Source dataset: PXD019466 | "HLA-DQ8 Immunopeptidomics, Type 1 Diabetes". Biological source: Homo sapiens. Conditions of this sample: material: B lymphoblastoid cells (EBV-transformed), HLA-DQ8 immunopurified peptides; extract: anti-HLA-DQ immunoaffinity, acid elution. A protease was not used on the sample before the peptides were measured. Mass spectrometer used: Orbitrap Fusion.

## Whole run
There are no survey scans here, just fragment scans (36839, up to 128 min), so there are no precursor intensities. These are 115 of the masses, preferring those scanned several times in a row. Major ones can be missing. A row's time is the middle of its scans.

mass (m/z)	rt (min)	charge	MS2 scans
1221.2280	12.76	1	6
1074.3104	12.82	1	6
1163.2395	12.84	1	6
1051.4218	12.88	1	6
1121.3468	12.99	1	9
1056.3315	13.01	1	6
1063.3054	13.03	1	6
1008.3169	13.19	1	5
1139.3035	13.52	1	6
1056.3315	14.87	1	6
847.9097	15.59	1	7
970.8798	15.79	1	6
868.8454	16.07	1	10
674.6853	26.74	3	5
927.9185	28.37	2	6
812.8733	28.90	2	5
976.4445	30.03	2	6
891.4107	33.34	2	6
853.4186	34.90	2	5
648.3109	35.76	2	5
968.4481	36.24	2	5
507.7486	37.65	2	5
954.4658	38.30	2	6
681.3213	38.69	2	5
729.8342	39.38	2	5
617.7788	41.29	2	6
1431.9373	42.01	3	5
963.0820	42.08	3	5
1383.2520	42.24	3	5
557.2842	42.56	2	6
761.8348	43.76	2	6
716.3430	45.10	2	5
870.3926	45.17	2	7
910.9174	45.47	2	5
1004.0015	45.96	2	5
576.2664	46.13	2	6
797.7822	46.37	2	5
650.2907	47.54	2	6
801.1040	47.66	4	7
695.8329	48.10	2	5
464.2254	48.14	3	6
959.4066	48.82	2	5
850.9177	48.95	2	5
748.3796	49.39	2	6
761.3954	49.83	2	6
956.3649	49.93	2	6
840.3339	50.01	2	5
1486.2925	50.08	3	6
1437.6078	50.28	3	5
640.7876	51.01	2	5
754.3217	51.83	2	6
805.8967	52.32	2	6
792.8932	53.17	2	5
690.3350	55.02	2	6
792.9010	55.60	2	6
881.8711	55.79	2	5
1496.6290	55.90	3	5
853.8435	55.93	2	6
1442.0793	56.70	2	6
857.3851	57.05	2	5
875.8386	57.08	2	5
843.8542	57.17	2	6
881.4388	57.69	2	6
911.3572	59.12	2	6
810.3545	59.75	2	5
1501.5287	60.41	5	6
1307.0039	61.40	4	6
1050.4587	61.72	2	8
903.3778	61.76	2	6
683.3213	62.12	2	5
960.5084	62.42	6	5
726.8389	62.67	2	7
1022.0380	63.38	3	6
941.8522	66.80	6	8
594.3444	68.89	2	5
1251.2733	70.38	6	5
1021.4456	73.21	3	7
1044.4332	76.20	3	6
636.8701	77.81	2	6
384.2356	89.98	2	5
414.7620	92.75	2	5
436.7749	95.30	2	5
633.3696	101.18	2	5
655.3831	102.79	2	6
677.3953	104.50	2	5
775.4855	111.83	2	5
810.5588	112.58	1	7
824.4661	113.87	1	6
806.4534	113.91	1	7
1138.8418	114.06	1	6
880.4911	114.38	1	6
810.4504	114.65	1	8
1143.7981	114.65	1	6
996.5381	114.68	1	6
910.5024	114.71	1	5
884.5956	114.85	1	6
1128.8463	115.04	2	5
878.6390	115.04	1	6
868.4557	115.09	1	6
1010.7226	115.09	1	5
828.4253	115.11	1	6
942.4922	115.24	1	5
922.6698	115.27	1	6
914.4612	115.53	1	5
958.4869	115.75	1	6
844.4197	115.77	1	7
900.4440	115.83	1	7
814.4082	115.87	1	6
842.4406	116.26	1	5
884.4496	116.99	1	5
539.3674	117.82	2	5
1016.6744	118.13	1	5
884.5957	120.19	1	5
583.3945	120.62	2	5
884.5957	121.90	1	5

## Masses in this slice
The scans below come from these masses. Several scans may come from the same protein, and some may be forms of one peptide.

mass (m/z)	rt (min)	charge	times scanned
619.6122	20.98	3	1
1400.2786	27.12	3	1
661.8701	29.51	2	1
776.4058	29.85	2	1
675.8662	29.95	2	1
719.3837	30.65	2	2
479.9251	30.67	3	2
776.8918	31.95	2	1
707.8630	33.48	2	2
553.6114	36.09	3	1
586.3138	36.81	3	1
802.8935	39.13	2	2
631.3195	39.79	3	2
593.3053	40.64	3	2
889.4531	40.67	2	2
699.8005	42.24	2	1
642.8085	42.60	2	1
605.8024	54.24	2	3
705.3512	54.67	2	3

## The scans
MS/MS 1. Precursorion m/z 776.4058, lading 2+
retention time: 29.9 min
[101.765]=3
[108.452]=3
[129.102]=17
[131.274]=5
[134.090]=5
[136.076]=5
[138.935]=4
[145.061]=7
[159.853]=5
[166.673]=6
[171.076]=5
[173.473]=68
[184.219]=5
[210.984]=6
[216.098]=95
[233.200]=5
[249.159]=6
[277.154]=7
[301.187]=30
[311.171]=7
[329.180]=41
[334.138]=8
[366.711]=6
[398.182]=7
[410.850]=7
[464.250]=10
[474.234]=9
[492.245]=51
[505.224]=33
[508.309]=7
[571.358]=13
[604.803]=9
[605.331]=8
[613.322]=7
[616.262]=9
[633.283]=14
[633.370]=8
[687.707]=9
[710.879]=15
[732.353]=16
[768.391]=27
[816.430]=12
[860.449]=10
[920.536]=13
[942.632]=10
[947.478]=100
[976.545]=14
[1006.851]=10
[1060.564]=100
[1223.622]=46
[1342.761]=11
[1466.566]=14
Peak assignments:
immonium Y 136.076
b2 145.061
b3 216.098
int. LY-CO 249.159
int. LY 277.154
a4 301.187
b4-H2O 311.171
b4 329.180
a5 464.250
b5 492.245
y4 505.224
b6 605.331
y5-NH3 616.262
y5 633.283
y6 732.353
y7 860.449
y8 947.478
y9 1060.564
y10 1223.622
Proposed sequence: SGALYISKVQKEDN (prob. 99%)
Protein: CD48 antigen (CD48, P09326)

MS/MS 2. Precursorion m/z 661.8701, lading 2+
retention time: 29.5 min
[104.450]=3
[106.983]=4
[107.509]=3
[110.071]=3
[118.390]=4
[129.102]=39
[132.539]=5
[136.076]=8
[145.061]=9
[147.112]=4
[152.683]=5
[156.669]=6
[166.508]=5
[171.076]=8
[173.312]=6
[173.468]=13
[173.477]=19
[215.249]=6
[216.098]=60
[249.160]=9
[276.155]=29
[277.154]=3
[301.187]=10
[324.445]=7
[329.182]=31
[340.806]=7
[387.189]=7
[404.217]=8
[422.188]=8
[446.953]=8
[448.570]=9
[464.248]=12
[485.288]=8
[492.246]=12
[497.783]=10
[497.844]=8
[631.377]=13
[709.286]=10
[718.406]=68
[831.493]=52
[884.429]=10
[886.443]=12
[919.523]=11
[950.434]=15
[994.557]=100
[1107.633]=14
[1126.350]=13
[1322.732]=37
Compared with scan 1, this peptide measures about 229.07 Da lighter. Recurring here: scan 1's b2, b3, b4 and b5. Shifted by that mass: that scan's y4 to 276.155 (y2 here), y5 to 404.217 (y3 here), y7 to 631.377 (y5 here), y8 to 718.406 (y6 here), y9 to 831.493 (y7 here).
Peak assignments:
immonium Y 136.076
b2 145.061
b3 216.098
int. LY-CO 249.160
y2 276.155
int. LY 277.154
a4 301.187
b4 329.182
y3-NH3 387.189
y3 404.217
a5 464.248
b5 492.246
y8^2 497.783
y5 631.377
y6 718.406
y7 831.493
b9 919.523
y8 994.557
y9 1107.633
precursor 1322.732
Proposed sequence: SGALYISKVQKE (prob. 99%)
Protein: CD48 antigen (CD48, P09326)

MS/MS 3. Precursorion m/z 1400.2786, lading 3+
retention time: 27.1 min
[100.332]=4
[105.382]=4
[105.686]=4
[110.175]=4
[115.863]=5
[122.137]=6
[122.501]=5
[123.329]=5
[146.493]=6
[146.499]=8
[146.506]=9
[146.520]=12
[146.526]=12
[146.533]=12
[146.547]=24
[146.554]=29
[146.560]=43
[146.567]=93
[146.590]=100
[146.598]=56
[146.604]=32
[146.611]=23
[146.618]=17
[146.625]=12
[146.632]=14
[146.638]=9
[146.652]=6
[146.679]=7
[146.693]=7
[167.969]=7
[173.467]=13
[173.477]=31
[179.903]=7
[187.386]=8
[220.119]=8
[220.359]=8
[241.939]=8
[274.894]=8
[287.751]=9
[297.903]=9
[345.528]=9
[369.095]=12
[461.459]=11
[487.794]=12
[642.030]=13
Peak assignments: -
Proposed sequence: not identified

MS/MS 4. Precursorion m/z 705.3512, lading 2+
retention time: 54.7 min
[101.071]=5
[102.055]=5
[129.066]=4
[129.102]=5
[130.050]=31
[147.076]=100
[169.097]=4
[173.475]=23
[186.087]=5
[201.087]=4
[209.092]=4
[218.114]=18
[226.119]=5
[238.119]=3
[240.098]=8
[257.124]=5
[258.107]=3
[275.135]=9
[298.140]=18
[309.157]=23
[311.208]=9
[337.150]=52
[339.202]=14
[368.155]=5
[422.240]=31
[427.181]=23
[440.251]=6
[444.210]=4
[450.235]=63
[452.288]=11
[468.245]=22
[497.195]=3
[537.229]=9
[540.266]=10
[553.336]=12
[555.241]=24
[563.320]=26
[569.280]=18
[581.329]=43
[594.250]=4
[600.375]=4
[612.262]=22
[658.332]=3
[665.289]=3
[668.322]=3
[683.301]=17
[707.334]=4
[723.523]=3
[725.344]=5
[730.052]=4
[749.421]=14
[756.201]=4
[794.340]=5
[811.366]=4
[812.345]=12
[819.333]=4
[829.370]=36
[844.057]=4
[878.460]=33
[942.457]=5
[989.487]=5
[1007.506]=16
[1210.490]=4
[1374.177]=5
Peak assignments:
immonium Q 101.071
a1 102.055
y1-H2O 129.066
y1-NH3 130.050
y1 147.076
int. PA 169.097
int. QG 186.087
y2-NH3 201.087
b2-H2O 209.092
y2 218.114
int. PGA 226.119
y3-H2O 257.124
y3-NH3 258.107
y3 275.135
int. PAE 298.140
b4-H2O 337.150
int. PGAI 339.202
int. PAEE 427.181
a5 440.251
b5-H2O 450.235
int. PGAIL 452.288
b5 468.245
a6 553.336
int. PAEEQ 555.241
b6-H2O 563.320
b6 581.329
int. PAEEQG 612.262
b8 749.421
y8-H2O 811.366
y8-NH3 812.345
y8 829.370
b9 878.460
y9 942.457
b10-H2O 989.487
b10 1007.506
Proposed sequence: EPGAILPAEEQGAQ (prob. 99%)
Protein: Transmembrane protein 132A (TMEM132A, Q24JP5)

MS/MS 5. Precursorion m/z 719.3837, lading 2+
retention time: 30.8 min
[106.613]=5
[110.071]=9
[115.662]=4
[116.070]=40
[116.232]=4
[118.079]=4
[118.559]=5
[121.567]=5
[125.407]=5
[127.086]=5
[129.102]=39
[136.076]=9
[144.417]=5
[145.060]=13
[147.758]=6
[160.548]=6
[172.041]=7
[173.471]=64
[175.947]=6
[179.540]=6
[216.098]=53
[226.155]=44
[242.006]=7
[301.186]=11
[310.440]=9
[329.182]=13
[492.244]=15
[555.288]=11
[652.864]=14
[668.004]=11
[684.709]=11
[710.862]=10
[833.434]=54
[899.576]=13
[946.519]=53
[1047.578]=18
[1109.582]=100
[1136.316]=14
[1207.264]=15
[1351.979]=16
Against scan 1, this peptide measures about 114.04 Da lighter. The peaks in common include scan 1's b2, b3, b4 and b5. Shifted by that mass: scan 1's y8 to 833.434 (y7 here), y9 to 946.519 (y8 here), y10 to 1109.582 (y9 here).
Peak assignments:
immonium Y 136.076
b2 145.060
b3 216.098
a4 301.186
b4 329.182
b5 492.244
b12^2 652.864
precursor-NH3^2 710.862
y7 833.434
y8 946.519
b10 1047.578
y9 1109.582
Proposed sequence: SGALYISKVQKED (prob. 99%)
Protein: CD48 antigen (CD48, P09326)

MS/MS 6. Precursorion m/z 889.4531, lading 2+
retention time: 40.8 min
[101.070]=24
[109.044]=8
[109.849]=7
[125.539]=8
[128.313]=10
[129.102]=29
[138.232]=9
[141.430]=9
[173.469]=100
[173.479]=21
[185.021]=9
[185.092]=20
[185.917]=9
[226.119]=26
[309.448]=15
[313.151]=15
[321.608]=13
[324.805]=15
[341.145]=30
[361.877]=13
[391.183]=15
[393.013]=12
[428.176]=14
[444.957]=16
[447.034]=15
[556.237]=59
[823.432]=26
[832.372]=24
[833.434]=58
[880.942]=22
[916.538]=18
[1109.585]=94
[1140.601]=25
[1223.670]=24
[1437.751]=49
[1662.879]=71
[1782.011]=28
Relative to scan 5, the neutral mass is about 340.14 Da heavier. Recurring here: scan 5's y7 and y9. Moved by the same mass: that scan's b3 to 556.237 (b6 here), b5 to 832.372 (b8 here).
Peak assignments:
immonium Q 101.070
a2 185.092
int. PQ 226.119
a3 313.151
b3 341.145
y3 391.183
b4 428.176
b6 556.237
y15-NH3^2 823.432
b8 832.372
y7 833.434
precursor-NH3^2 880.942
y9 1109.585
y13 1437.751
y15 1662.879
Proposed sequence: DPQSGALYISKVQKED (prob. 99%)
Protein: CD48 antigen (CD48, P09326)

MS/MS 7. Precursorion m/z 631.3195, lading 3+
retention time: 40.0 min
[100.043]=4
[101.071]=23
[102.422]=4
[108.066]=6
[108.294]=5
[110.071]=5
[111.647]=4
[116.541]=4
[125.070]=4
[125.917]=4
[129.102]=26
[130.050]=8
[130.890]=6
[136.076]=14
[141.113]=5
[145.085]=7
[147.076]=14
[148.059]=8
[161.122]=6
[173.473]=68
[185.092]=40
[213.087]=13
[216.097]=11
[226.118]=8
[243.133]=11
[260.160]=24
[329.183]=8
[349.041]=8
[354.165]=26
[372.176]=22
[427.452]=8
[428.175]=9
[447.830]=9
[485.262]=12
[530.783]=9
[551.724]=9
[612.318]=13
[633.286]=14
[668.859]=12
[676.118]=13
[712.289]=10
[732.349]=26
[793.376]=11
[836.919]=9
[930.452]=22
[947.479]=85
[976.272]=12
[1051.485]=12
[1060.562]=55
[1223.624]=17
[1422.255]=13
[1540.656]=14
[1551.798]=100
Against scan 6, this peptide measures about 114.05 Da heavier. The peaks in common include scan 6's b4. Moved by the same mass: that scan's y7 to 947.479 (y8 here), y9 to 1223.624 (y10 here), y13 to 1551.798 (y14 here).
Peak assignments:
immonium Q 101.071
immonium Y 136.076
a2 185.092
b2 213.087
int. QS 216.097
int. PQ 226.118
int. SGAL 329.183
b4 428.175
y9^2 530.783
y10^2 612.318
y5 633.286
y11^2 668.859
y6 732.349
y8-NH3 930.452
y8 947.479
y9 1060.562
y10 1223.624
y14 1551.798
Proposed sequence: DPQSGALYISKVQKEDN (prob. 99%)
Protein: CD48 antigen (CD48, P09326)

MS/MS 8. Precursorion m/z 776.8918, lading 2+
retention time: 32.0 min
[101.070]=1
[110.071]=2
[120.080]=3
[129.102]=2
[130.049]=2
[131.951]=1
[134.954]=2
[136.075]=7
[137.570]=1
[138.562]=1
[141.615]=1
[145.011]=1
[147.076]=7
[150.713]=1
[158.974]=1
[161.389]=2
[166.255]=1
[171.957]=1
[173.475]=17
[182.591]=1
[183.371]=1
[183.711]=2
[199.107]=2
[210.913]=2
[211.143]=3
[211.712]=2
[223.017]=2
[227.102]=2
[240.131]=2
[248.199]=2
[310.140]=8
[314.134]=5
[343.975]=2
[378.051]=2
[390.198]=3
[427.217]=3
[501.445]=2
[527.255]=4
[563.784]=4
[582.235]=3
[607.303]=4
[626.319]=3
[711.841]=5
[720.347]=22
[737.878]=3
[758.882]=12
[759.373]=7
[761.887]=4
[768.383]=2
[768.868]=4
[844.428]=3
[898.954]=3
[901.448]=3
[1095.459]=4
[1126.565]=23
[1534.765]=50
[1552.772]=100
Peak assignments:
immonium Q 101.070
immonium H 110.071
immonium F 120.080
b2 211.143
int. PES 314.134
y3 390.198
b4 427.217
y4 527.255
y10^2 563.784
y11^2 607.303
y5 626.319
y13-NH3^2 711.841
y13^2 720.347
y7 844.428
y8 901.448
y10 1126.565
precursor 1552.772
Proposed sequence: IPESPQGAFVHKEN (prob. 99%)
Protein: Matrix metalloproteinase-16 (MMP16, P51512)

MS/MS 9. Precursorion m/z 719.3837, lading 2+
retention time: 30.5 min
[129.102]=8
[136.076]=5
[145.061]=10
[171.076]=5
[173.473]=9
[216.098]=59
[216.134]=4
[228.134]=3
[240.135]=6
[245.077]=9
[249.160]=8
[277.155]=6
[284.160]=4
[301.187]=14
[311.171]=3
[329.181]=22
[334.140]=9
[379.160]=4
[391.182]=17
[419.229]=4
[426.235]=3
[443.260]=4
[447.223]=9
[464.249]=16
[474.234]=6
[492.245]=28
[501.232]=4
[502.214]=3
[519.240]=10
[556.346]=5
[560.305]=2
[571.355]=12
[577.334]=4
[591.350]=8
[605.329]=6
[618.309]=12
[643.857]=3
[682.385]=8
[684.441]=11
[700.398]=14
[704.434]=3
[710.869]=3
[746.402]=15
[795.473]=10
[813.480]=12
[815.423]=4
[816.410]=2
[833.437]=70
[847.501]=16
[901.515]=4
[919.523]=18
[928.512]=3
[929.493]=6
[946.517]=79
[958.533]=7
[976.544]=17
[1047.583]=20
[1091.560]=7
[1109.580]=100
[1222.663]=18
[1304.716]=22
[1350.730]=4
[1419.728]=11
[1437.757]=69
Same precursor as scan 5 and at about the same time. Shared peaks include that scan's b2, b3, b4, b5, b10, y7, y8 and y9.
Peak assignments:
immonium Y 136.076
b2 145.061
b3 216.098
int. SK 216.134
int. VQ 228.134
y2-H2O 245.077
int. LY-CO 249.160
int. LY 277.155
a4 301.187
b4-H2O 311.171
b4 329.181
y3 391.182
int. SKVQ 443.260
a5 464.249
b5-H2O 474.234
b5 492.245
y4-H2O 501.232
y4-NH3 502.214
y4 519.240
a6 577.334
b6 605.329
y5 618.309
b12-H2O^2 643.857
precursor-NH3^2 710.869
y6 746.402
y7-H2O 815.423
y7-NH3 816.410
y7 833.437
b9-H2O 901.515
b9 919.523
y8-H2O 928.512
y8-NH3 929.493
y8 946.517
b10 1047.583
y9 1109.580
y10 1222.663
b12 1304.716
y12 1350.730
precursor 1437.757
Proposed sequence: SGALYISKVQKED (prob. 99%)
Protein: CD48 antigen (CD48, P09326)

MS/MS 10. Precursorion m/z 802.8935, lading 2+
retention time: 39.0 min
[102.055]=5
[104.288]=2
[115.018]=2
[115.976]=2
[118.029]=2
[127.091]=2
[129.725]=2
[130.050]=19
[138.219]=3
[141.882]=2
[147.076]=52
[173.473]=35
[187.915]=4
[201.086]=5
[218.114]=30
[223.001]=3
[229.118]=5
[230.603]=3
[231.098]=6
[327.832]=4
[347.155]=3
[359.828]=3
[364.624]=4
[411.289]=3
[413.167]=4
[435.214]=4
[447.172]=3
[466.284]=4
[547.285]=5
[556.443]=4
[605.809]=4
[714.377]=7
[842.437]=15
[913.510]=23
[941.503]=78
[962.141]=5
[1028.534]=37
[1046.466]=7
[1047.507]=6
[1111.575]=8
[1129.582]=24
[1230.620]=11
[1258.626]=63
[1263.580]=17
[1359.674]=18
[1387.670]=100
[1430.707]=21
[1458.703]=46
Peak assignments:
immonium E 102.055
y1-NH3 130.050
y1 147.076
y2-NH3 201.086
y2 218.114
b2 229.118
int. TE 231.098
y3 347.155
int. STEE 447.172
b6 714.377
b7 842.437
a8 913.510
b8 941.503
b9 1028.534
y9 1047.507
b10-H2O 1111.575
b10 1129.582
b11 1258.626
y11 1263.580
a12 1359.674
b12 1387.670
a13 1430.707
b13 1458.703
Proposed sequence: IDISERQVSTEEAQ (prob. 99%)
Protein: Ras-related protein Rab-9A (RAB9A, P51151)

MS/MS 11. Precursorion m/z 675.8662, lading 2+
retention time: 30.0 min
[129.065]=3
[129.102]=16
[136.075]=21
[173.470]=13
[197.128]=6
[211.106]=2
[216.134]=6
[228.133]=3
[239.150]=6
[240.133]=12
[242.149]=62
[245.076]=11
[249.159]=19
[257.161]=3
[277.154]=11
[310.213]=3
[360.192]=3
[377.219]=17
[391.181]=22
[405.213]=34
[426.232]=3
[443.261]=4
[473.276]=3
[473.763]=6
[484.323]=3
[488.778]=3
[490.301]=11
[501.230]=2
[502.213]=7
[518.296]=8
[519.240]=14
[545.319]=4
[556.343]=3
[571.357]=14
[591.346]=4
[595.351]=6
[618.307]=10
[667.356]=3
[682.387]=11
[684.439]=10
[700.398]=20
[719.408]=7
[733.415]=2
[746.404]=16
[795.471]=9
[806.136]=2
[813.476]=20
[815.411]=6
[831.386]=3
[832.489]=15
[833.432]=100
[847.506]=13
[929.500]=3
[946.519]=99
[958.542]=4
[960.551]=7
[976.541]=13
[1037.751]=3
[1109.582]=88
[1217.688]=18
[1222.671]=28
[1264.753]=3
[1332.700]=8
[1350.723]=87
Against scan 5, this peptide measures about 87.03 Da lighter. The peaks in common include that scan's y7, y8 and y9. Moved by the same mass: that scan's b3 to 129.065 (b2 here), b4 to 242.149 (b3 here), b5 to 405.213 (b4 here), b10 to 960.551 (b9 here).
Peak assignments:
b2 129.065
immonium Y 136.075
int. SK 216.134
int. VQ 228.133
b3 242.149
y2-H2O 245.076
int. LY-CO 249.159
int. QK 257.161
int. LY 277.154
a4 377.219
y3 391.181
b4 405.213
int. SKVQ 443.261
y8^2 473.763
int. KVQK 484.323
a5 490.301
y4-H2O 501.230
y4-NH3 502.213
b5 518.296
y4 519.240
y5 618.307
precursor-NH3^2 667.356
y6 746.404
b8 832.489
y7 833.432
y8-NH3 929.500
y8 946.519
b9 960.551
y9 1109.582
b11 1217.688
y10 1222.671
precursor 1350.723
Proposed sequence: GALYISKVQKED (prob. 99%)
Protein: CD48 antigen (CD48, P09326)

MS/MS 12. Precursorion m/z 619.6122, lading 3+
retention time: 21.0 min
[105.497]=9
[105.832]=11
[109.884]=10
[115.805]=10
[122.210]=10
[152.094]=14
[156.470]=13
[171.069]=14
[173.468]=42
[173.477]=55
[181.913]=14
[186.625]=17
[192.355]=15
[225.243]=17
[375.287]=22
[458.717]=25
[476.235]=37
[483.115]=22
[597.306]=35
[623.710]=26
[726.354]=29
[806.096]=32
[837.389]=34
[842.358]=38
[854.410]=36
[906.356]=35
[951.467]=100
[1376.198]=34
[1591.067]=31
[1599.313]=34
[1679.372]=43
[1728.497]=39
Peak assignments:
y8^2 476.235
y5 597.306
y6 726.354
y7-NH3 837.389
b8-CH4SO 842.358
y7 854.410
b8 906.356
y8 951.467
Proposed sequence: GGEERM[+15.9949]ETPQEDHLRG (prob. 90%)
Protein: CD83 antigen (CD83, Q01151)

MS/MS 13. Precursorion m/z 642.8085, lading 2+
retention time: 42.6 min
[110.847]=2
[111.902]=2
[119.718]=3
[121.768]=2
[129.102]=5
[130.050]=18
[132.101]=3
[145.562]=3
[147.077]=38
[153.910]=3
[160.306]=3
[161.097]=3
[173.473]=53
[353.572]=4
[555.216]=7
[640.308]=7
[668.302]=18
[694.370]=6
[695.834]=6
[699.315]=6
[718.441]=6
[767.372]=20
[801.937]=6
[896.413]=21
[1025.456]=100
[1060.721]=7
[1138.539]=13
Peak assignments:
y1-NH3 130.050
y1 147.077
b6 555.216
a7 640.308
b7 668.302
b8 767.372
b9 896.413
b10 1025.456
b11 1138.539
Proposed sequence: GDSSAHLVEEIQ (prob. 99%)
Protein: Semaphorin-4A (SEMA4A, Q9H3S1)

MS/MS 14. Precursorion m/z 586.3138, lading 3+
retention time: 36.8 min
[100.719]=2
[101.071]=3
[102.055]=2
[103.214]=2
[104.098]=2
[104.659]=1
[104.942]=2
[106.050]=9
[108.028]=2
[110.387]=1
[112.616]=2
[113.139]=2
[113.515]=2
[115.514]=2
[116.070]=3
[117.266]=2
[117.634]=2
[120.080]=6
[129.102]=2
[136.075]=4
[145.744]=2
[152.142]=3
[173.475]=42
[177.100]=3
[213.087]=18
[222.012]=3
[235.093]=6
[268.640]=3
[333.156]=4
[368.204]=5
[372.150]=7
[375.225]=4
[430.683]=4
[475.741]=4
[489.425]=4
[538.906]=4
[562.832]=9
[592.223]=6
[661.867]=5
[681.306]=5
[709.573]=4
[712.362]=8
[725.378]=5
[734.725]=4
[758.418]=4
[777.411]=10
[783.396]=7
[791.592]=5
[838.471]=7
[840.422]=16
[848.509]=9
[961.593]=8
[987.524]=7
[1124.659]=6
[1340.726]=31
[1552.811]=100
Peak assignments:
immonium E 102.055
y1 106.050
immonium Y 136.075
int. PD 213.087
b3 368.204
b7^2 375.225
b10^2 562.832
b12-H2O^2 661.867
b8 848.509
b9 961.593
b10 1124.659
b12 1340.726
b14 1552.811
Proposed sequence: NPRPGKVVIYSEPDVS (prob. 99%)
Protein: Beta/gamma crystallin domain-containing protein 1 (CRYBG1, Q9Y4K1)

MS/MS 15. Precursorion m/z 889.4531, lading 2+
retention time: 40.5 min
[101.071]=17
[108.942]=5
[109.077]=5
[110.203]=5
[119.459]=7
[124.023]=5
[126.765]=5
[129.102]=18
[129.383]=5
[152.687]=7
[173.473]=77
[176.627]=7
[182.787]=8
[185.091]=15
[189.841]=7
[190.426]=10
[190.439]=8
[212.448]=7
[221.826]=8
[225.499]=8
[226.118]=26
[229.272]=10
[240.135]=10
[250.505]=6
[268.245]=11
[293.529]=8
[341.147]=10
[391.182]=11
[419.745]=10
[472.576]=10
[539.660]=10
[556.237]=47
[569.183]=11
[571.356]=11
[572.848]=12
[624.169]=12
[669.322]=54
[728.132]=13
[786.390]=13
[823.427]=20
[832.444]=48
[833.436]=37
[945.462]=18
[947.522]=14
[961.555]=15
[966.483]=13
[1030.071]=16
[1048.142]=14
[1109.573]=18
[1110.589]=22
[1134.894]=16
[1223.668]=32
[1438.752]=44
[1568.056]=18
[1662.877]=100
The same precursor as scan 6 and at about the same time. The peaks in common include scan 6's b3, b6, y3, y7, y9 and y15.
Peak assignments:
immonium Q 101.071
a2 185.091
b3 341.147
y3 391.182
b6 556.237
b7 669.322
y15-NH3^2 823.427
y7 833.436
b9 945.462
y9 1109.573
y15 1662.877
Proposed sequence: DPQSGALYISKVQKED (prob. 90%)
Protein: CD48 antigen (CD48, P09326)

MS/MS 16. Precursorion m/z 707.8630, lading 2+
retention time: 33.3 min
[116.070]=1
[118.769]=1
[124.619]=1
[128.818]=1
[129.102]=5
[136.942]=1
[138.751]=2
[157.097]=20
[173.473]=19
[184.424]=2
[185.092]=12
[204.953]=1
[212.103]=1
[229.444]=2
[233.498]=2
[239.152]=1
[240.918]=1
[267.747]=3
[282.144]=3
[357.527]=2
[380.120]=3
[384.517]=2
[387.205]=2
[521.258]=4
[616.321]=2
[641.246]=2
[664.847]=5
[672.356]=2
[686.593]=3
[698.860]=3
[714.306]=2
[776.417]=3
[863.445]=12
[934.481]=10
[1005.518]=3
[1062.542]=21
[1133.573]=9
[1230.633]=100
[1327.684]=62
Peak assignments:
y1-H2O 129.102
a2 157.097
b2 185.092
b3 282.144
y5 521.258
precursor-H2O^2 698.860
y8 776.417
y9 863.445
y10 934.481
y11 1005.518
y12 1062.542
y13 1133.573
y14 1230.633
y15 1327.684
Proposed sequence: SPPAGAASAAISASEK (prob. 99%)
Protein: Serine/threonine-protein phosphatase 2A 56 kDa regulatory subunit alpha isoform (PPP2R5A, Q15172)

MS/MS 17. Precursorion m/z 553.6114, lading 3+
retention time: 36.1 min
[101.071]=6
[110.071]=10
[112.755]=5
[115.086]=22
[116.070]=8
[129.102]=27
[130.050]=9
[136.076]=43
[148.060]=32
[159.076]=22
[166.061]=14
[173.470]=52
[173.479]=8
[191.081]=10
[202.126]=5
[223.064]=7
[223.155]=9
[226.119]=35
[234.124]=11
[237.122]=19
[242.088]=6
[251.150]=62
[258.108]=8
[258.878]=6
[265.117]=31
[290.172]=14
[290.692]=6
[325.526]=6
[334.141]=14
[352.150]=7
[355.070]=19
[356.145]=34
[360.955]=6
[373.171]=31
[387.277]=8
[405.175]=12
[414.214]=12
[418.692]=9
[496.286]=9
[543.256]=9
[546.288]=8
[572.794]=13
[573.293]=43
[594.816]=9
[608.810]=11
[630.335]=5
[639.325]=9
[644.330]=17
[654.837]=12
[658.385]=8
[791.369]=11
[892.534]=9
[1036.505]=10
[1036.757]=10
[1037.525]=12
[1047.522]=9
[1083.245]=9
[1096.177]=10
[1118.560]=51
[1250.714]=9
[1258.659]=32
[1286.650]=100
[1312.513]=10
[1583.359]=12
Peak assignments:
immonium Q 101.071
immonium H 110.071
y1-H2O 130.050
immonium Y 136.076
y1 148.060
a2 223.155
b2 251.150
y2-H2O 258.108
y3-NH3 356.145
y3 373.171
b3 414.214
b4 543.256
b6 791.369
b9 1047.522
b10 1118.560
a12 1258.659
b12 1286.650
Proposed sequence: LHYETFGKAAPAPQE (prob. 99%)
Protein: Intercellular adhesion molecule 2 (ICAM2, P13598)

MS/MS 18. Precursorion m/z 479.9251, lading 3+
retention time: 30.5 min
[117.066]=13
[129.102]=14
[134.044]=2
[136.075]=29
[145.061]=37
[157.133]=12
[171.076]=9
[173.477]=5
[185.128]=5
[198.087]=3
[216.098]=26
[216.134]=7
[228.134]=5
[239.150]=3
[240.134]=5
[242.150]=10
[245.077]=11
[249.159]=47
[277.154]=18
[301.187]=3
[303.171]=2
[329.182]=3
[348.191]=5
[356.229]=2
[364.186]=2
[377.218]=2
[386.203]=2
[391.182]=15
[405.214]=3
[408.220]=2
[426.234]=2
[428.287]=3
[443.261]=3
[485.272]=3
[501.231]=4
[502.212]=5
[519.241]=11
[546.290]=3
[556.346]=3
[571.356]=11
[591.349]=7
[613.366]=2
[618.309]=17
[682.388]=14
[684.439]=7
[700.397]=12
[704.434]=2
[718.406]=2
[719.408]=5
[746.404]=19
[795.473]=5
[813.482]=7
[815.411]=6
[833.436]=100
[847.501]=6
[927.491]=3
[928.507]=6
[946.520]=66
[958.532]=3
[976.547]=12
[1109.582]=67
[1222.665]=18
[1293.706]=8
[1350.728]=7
The same neutral mass as scan 5, in a different charge state and at about the same time. The peaks in common include scan 5's b2, b3, b4, y7, y8 and y9.
Peak assignments:
a2 117.066
y1 134.044
immonium Y 136.075
b2 145.061
int. AL-CO 157.133
int. AL 185.128
b3-H2O 198.087
b3 216.098
int. SK 216.134
int. VQ 228.134
int. GAL 242.150
y2-H2O 245.077
int. LY-CO 249.159
int. LY 277.154
a4 301.187
b4 329.182
int. ALY 348.191
int. KVQ 356.229
int. YIS 364.186
int. QKE 386.203
y3 391.182
int. GALY 405.214
y7-H2O^2 408.220
int. ISKV 428.287
int. SKVQ 443.261
int. VQKE 485.272
y4-H2O 501.231
y4-NH3 502.212
y4 519.241
y9-H2O^2 546.290
y5 618.309
y6 746.404
y7 833.436
y8-H2O 928.507
y8 946.520
y9 1109.582
y10 1222.665
y11 1293.706
y12 1350.728
Proposed sequence: SGALYISKVQKED (prob. 99%)
Protein: CD48 antigen (CD48, P09326)

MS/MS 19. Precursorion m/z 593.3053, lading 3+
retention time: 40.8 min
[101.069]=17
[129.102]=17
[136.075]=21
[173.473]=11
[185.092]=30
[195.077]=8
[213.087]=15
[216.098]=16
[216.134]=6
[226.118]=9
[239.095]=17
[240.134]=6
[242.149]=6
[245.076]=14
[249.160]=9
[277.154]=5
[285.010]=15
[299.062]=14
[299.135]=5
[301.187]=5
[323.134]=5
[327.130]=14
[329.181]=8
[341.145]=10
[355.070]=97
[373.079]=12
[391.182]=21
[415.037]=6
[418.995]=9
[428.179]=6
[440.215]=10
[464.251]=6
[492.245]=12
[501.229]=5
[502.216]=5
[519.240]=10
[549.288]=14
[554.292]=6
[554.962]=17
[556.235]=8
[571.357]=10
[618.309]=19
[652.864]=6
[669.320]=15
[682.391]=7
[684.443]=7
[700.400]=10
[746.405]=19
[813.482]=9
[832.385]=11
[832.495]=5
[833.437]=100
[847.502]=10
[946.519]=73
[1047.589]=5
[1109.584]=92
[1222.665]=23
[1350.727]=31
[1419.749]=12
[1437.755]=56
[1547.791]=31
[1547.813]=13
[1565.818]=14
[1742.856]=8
The same neutral mass as scan 6, at another charge and at about the same time. Recurring here: that scan's b3, b4, b6, b8, y3, y7, y9 and y13.
Peak assignments:
immonium Y 136.075
a2 185.092
b2-H2O 195.077
b2 213.087
int. QS 216.098
int. SK 216.134
int. PQ 226.118
int. GAL 242.149
y2-H2O 245.076
int. LY-CO 249.160
int. LY 277.154
b3-H2O 323.134
int. SGAL 329.181
b3 341.145
y3 391.182
b4 428.179
y4-H2O 501.229
y4-NH3 502.216
y4 519.240
int. PQSGAL 554.292
y15^3 554.962
b6 556.235
y5 618.309
b7 669.320
y6 746.405
b8 832.385
y7 833.437
y8 946.519
y9 1109.584
y10 1222.665
y12 1350.727
y13-H2O 1419.749
y13 1437.755
y14-H2O 1547.813
y14 1565.818
Proposed sequence: DPQSGALYISKVQKED (prob. 99%)
Protein: CD48 antigen (CD48, P09326)

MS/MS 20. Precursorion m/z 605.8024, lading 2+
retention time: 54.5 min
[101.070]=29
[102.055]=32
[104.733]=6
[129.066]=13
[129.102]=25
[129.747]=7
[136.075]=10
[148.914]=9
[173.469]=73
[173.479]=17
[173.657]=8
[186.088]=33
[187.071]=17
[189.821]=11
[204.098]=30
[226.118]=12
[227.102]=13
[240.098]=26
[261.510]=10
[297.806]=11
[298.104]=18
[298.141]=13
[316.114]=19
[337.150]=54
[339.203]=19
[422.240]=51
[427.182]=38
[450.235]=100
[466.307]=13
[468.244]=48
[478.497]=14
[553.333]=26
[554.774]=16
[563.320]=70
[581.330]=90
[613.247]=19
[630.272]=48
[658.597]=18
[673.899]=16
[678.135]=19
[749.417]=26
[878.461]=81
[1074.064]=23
Against scan 4, this peptide measures about 199.10 Da lighter. The peaks in common include that scan's b5, b6, b8 and b9. Shifted by that mass: that scan's y8 to 630.272 (y6 here).
Peak assignments:
immonium Q 101.070
a1 102.055
int. GA 129.066
y2-H2O 186.088
y2-NH3 187.071
y2 204.098
int. PGA 226.118
b2 227.102
int. PAE 298.141
y3-NH3 316.114
b4-H2O 337.150
int. PGAI 339.203
int. PAEE 427.182
b5-H2O 450.235
b5 468.244
a6 553.333
b6-H2O 563.320
b6 581.330
y6-NH3 613.247
y6 630.272
b8 749.417
b9 878.461
Proposed sequence: EPGAILPAEEQG (prob. 99%)
Protein: Transmembrane protein 132A (TMEM132A, Q24JP5)

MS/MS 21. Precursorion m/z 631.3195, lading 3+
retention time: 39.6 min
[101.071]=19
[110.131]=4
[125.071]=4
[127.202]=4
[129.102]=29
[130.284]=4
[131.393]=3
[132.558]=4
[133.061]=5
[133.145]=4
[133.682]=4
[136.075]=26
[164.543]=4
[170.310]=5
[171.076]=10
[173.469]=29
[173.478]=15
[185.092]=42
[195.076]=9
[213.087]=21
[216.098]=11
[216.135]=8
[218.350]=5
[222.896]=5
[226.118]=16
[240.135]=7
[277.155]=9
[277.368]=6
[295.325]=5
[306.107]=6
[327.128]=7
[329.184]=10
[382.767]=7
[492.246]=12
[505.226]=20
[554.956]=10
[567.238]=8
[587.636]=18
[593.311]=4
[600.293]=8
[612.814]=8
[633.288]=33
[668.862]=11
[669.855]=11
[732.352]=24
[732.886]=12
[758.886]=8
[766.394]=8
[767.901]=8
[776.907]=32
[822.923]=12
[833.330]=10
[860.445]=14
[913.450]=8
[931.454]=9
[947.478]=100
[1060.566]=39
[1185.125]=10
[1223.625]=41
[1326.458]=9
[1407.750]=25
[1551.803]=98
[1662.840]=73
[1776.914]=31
Same precursor as scan 7 and at about the same time. Shared peaks include that scan's b2, y5, y6, y8, y9, y10, y11^2 and y14.
Peak assignments:
immonium Q 101.071
y1 133.061
immonium Y 136.075
a2 185.092
b2-H2O 195.076
b2 213.087
int. QS 216.098
int. SK 216.135
int. PQ 226.118
int. LY 277.155
int. SGAL 329.184
y4 505.226
y5 633.288
y11^2 668.862
y6 732.352
y13^2 732.886
y7 860.445
y8 947.478
y9 1060.566
y10 1223.625
y12 1407.750
y14 1551.803
y15-NH3 1662.840
y16 1776.914
Proposed sequence: DPQSGALYISKVQKEDN (prob. 99%)
Protein: CD48 antigen (CD48, P09326)

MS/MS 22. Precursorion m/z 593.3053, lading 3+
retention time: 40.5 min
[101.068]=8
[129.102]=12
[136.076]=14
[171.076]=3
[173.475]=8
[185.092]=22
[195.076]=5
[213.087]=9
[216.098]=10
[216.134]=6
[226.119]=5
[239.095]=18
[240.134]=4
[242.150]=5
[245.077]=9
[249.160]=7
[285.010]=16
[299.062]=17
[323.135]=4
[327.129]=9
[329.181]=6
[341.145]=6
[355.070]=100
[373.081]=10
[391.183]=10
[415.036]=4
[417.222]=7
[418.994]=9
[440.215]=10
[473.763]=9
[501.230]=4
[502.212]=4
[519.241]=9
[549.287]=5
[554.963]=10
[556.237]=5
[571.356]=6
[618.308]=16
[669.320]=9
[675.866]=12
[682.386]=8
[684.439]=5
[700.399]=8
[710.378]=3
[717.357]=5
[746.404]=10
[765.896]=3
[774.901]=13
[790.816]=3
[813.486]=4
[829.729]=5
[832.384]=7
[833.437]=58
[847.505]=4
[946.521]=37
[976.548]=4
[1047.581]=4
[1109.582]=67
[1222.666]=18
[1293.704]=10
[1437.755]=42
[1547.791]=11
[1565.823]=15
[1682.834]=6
The same precursor as scan 19 and at about the same time. Shared peaks include scan 19's y6, y7, y8, y9, y10, y13, y14 and y15^3.
Peak assignments:
immonium Y 136.076
a2 185.092
b2-H2O 195.076
b2 213.087
int. QS 216.098
int. SK 216.134
int. PQ 226.119
int. GAL 242.150
y2-H2O 245.077
b3-H2O 323.135
int. SGAL 329.181
b3 341.145
y3 391.183
y7^2 417.222
y8^2 473.763
y4-H2O 501.230
y4-NH3 502.212
y4 519.241
y15^3 554.963
b6 556.237
y5 618.308
b7 669.320
y12^2 675.866
y13-H2O^2 710.378
y6 746.404
y14-NH3^2 774.901
b8 832.384
y7 833.437
y8 946.521
y9 1109.582
y10 1222.666
y11 1293.704
y13 1437.755
y14 1565.823
Proposed sequence: DPQSGALYISKVQKED (prob. 99%)
Protein: CD48 antigen (CD48, P09326)

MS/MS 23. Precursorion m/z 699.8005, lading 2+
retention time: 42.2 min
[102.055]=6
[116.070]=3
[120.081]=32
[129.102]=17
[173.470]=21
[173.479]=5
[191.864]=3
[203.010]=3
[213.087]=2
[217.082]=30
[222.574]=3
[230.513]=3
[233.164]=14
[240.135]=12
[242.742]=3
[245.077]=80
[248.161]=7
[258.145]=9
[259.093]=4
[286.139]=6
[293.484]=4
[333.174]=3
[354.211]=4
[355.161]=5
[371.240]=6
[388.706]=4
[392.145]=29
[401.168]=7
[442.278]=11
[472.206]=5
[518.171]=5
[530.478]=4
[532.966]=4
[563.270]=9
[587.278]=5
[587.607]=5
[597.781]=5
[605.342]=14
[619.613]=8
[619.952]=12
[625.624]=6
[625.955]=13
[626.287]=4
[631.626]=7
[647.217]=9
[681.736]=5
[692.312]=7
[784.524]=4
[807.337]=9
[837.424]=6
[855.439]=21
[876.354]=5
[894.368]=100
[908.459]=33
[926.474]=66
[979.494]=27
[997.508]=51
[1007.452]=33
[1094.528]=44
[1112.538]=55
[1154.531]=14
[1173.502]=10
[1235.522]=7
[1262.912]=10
Peak assignments:
y1-H2O 102.055
immonium F 120.081
a2 217.082
b2 245.077
y2 248.161
b3 392.145
y5 563.270
y6 692.312
y7 807.337
y8-H2O 876.354
y8 894.368
y9 1007.452
y10 1154.531
Proposed sequence: DEFISDEADEKT (prob. 99%)
Protein: Claudin domain-containing protein 1 (CLDND1, Q9NY35)

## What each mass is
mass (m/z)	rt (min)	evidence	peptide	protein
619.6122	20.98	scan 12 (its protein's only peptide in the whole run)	GGEERM[+15.9949]ETPQEDHLRG	CD83 (rests on one peptide)
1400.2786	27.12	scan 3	unknown	-
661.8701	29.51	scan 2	SGALYISKVQKE	CD48
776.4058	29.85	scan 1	SGALYISKVQKEDN	CD48
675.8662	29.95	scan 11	GALYISKVQKED	CD48
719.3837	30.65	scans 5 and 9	SGALYISKVQKED	CD48
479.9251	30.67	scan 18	SGALYISKVQKED	CD48
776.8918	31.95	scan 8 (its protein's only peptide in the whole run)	IPESPQGAFVHKEN	MMP16 (rests on one peptide)
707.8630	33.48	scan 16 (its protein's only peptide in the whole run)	SPPAGAASAAISASEK	PPP2R5A (rests on one peptide)
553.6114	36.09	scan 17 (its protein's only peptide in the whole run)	LHYETFGKAAPAPQE	ICAM2 (rests on one peptide)
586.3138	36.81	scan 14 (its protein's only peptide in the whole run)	NPRPGKVVIYSEPDVS	CRYBG1 (rests on one peptide)
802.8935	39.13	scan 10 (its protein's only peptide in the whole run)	IDISERQVSTEEAQ	RAB9A (rests on one peptide)
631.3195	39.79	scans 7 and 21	DPQSGALYISKVQKEDN	CD48
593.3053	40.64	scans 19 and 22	DPQSGALYISKVQKED	CD48
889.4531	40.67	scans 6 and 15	DPQSGALYISKVQKED	CD48
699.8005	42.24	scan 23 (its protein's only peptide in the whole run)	DEFISDEADEKT	CLDND1 (rests on one peptide)
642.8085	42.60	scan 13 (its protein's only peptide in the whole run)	GDSSAHLVEEIQ	SEMA4A (rests on one peptide)
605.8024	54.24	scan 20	EPGAILPAEEQG	TMEM132A
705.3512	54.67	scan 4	EPGAILPAEEQGAQ	TMEM132A

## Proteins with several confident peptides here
- Scans 1, 2, 5, 6, 7, 9, 11, 15, 18, 19, 21 and 22: 6 peptides of CD48 antigen (CD48, P09326). These scans cover residues 88-104 of its 243 residues.
- Scans 4 and 20: 2 peptides of Transmembrane protein 132A (TMEM132A, Q24JP5). These scans cover residues 710-723 of its 1023 residues.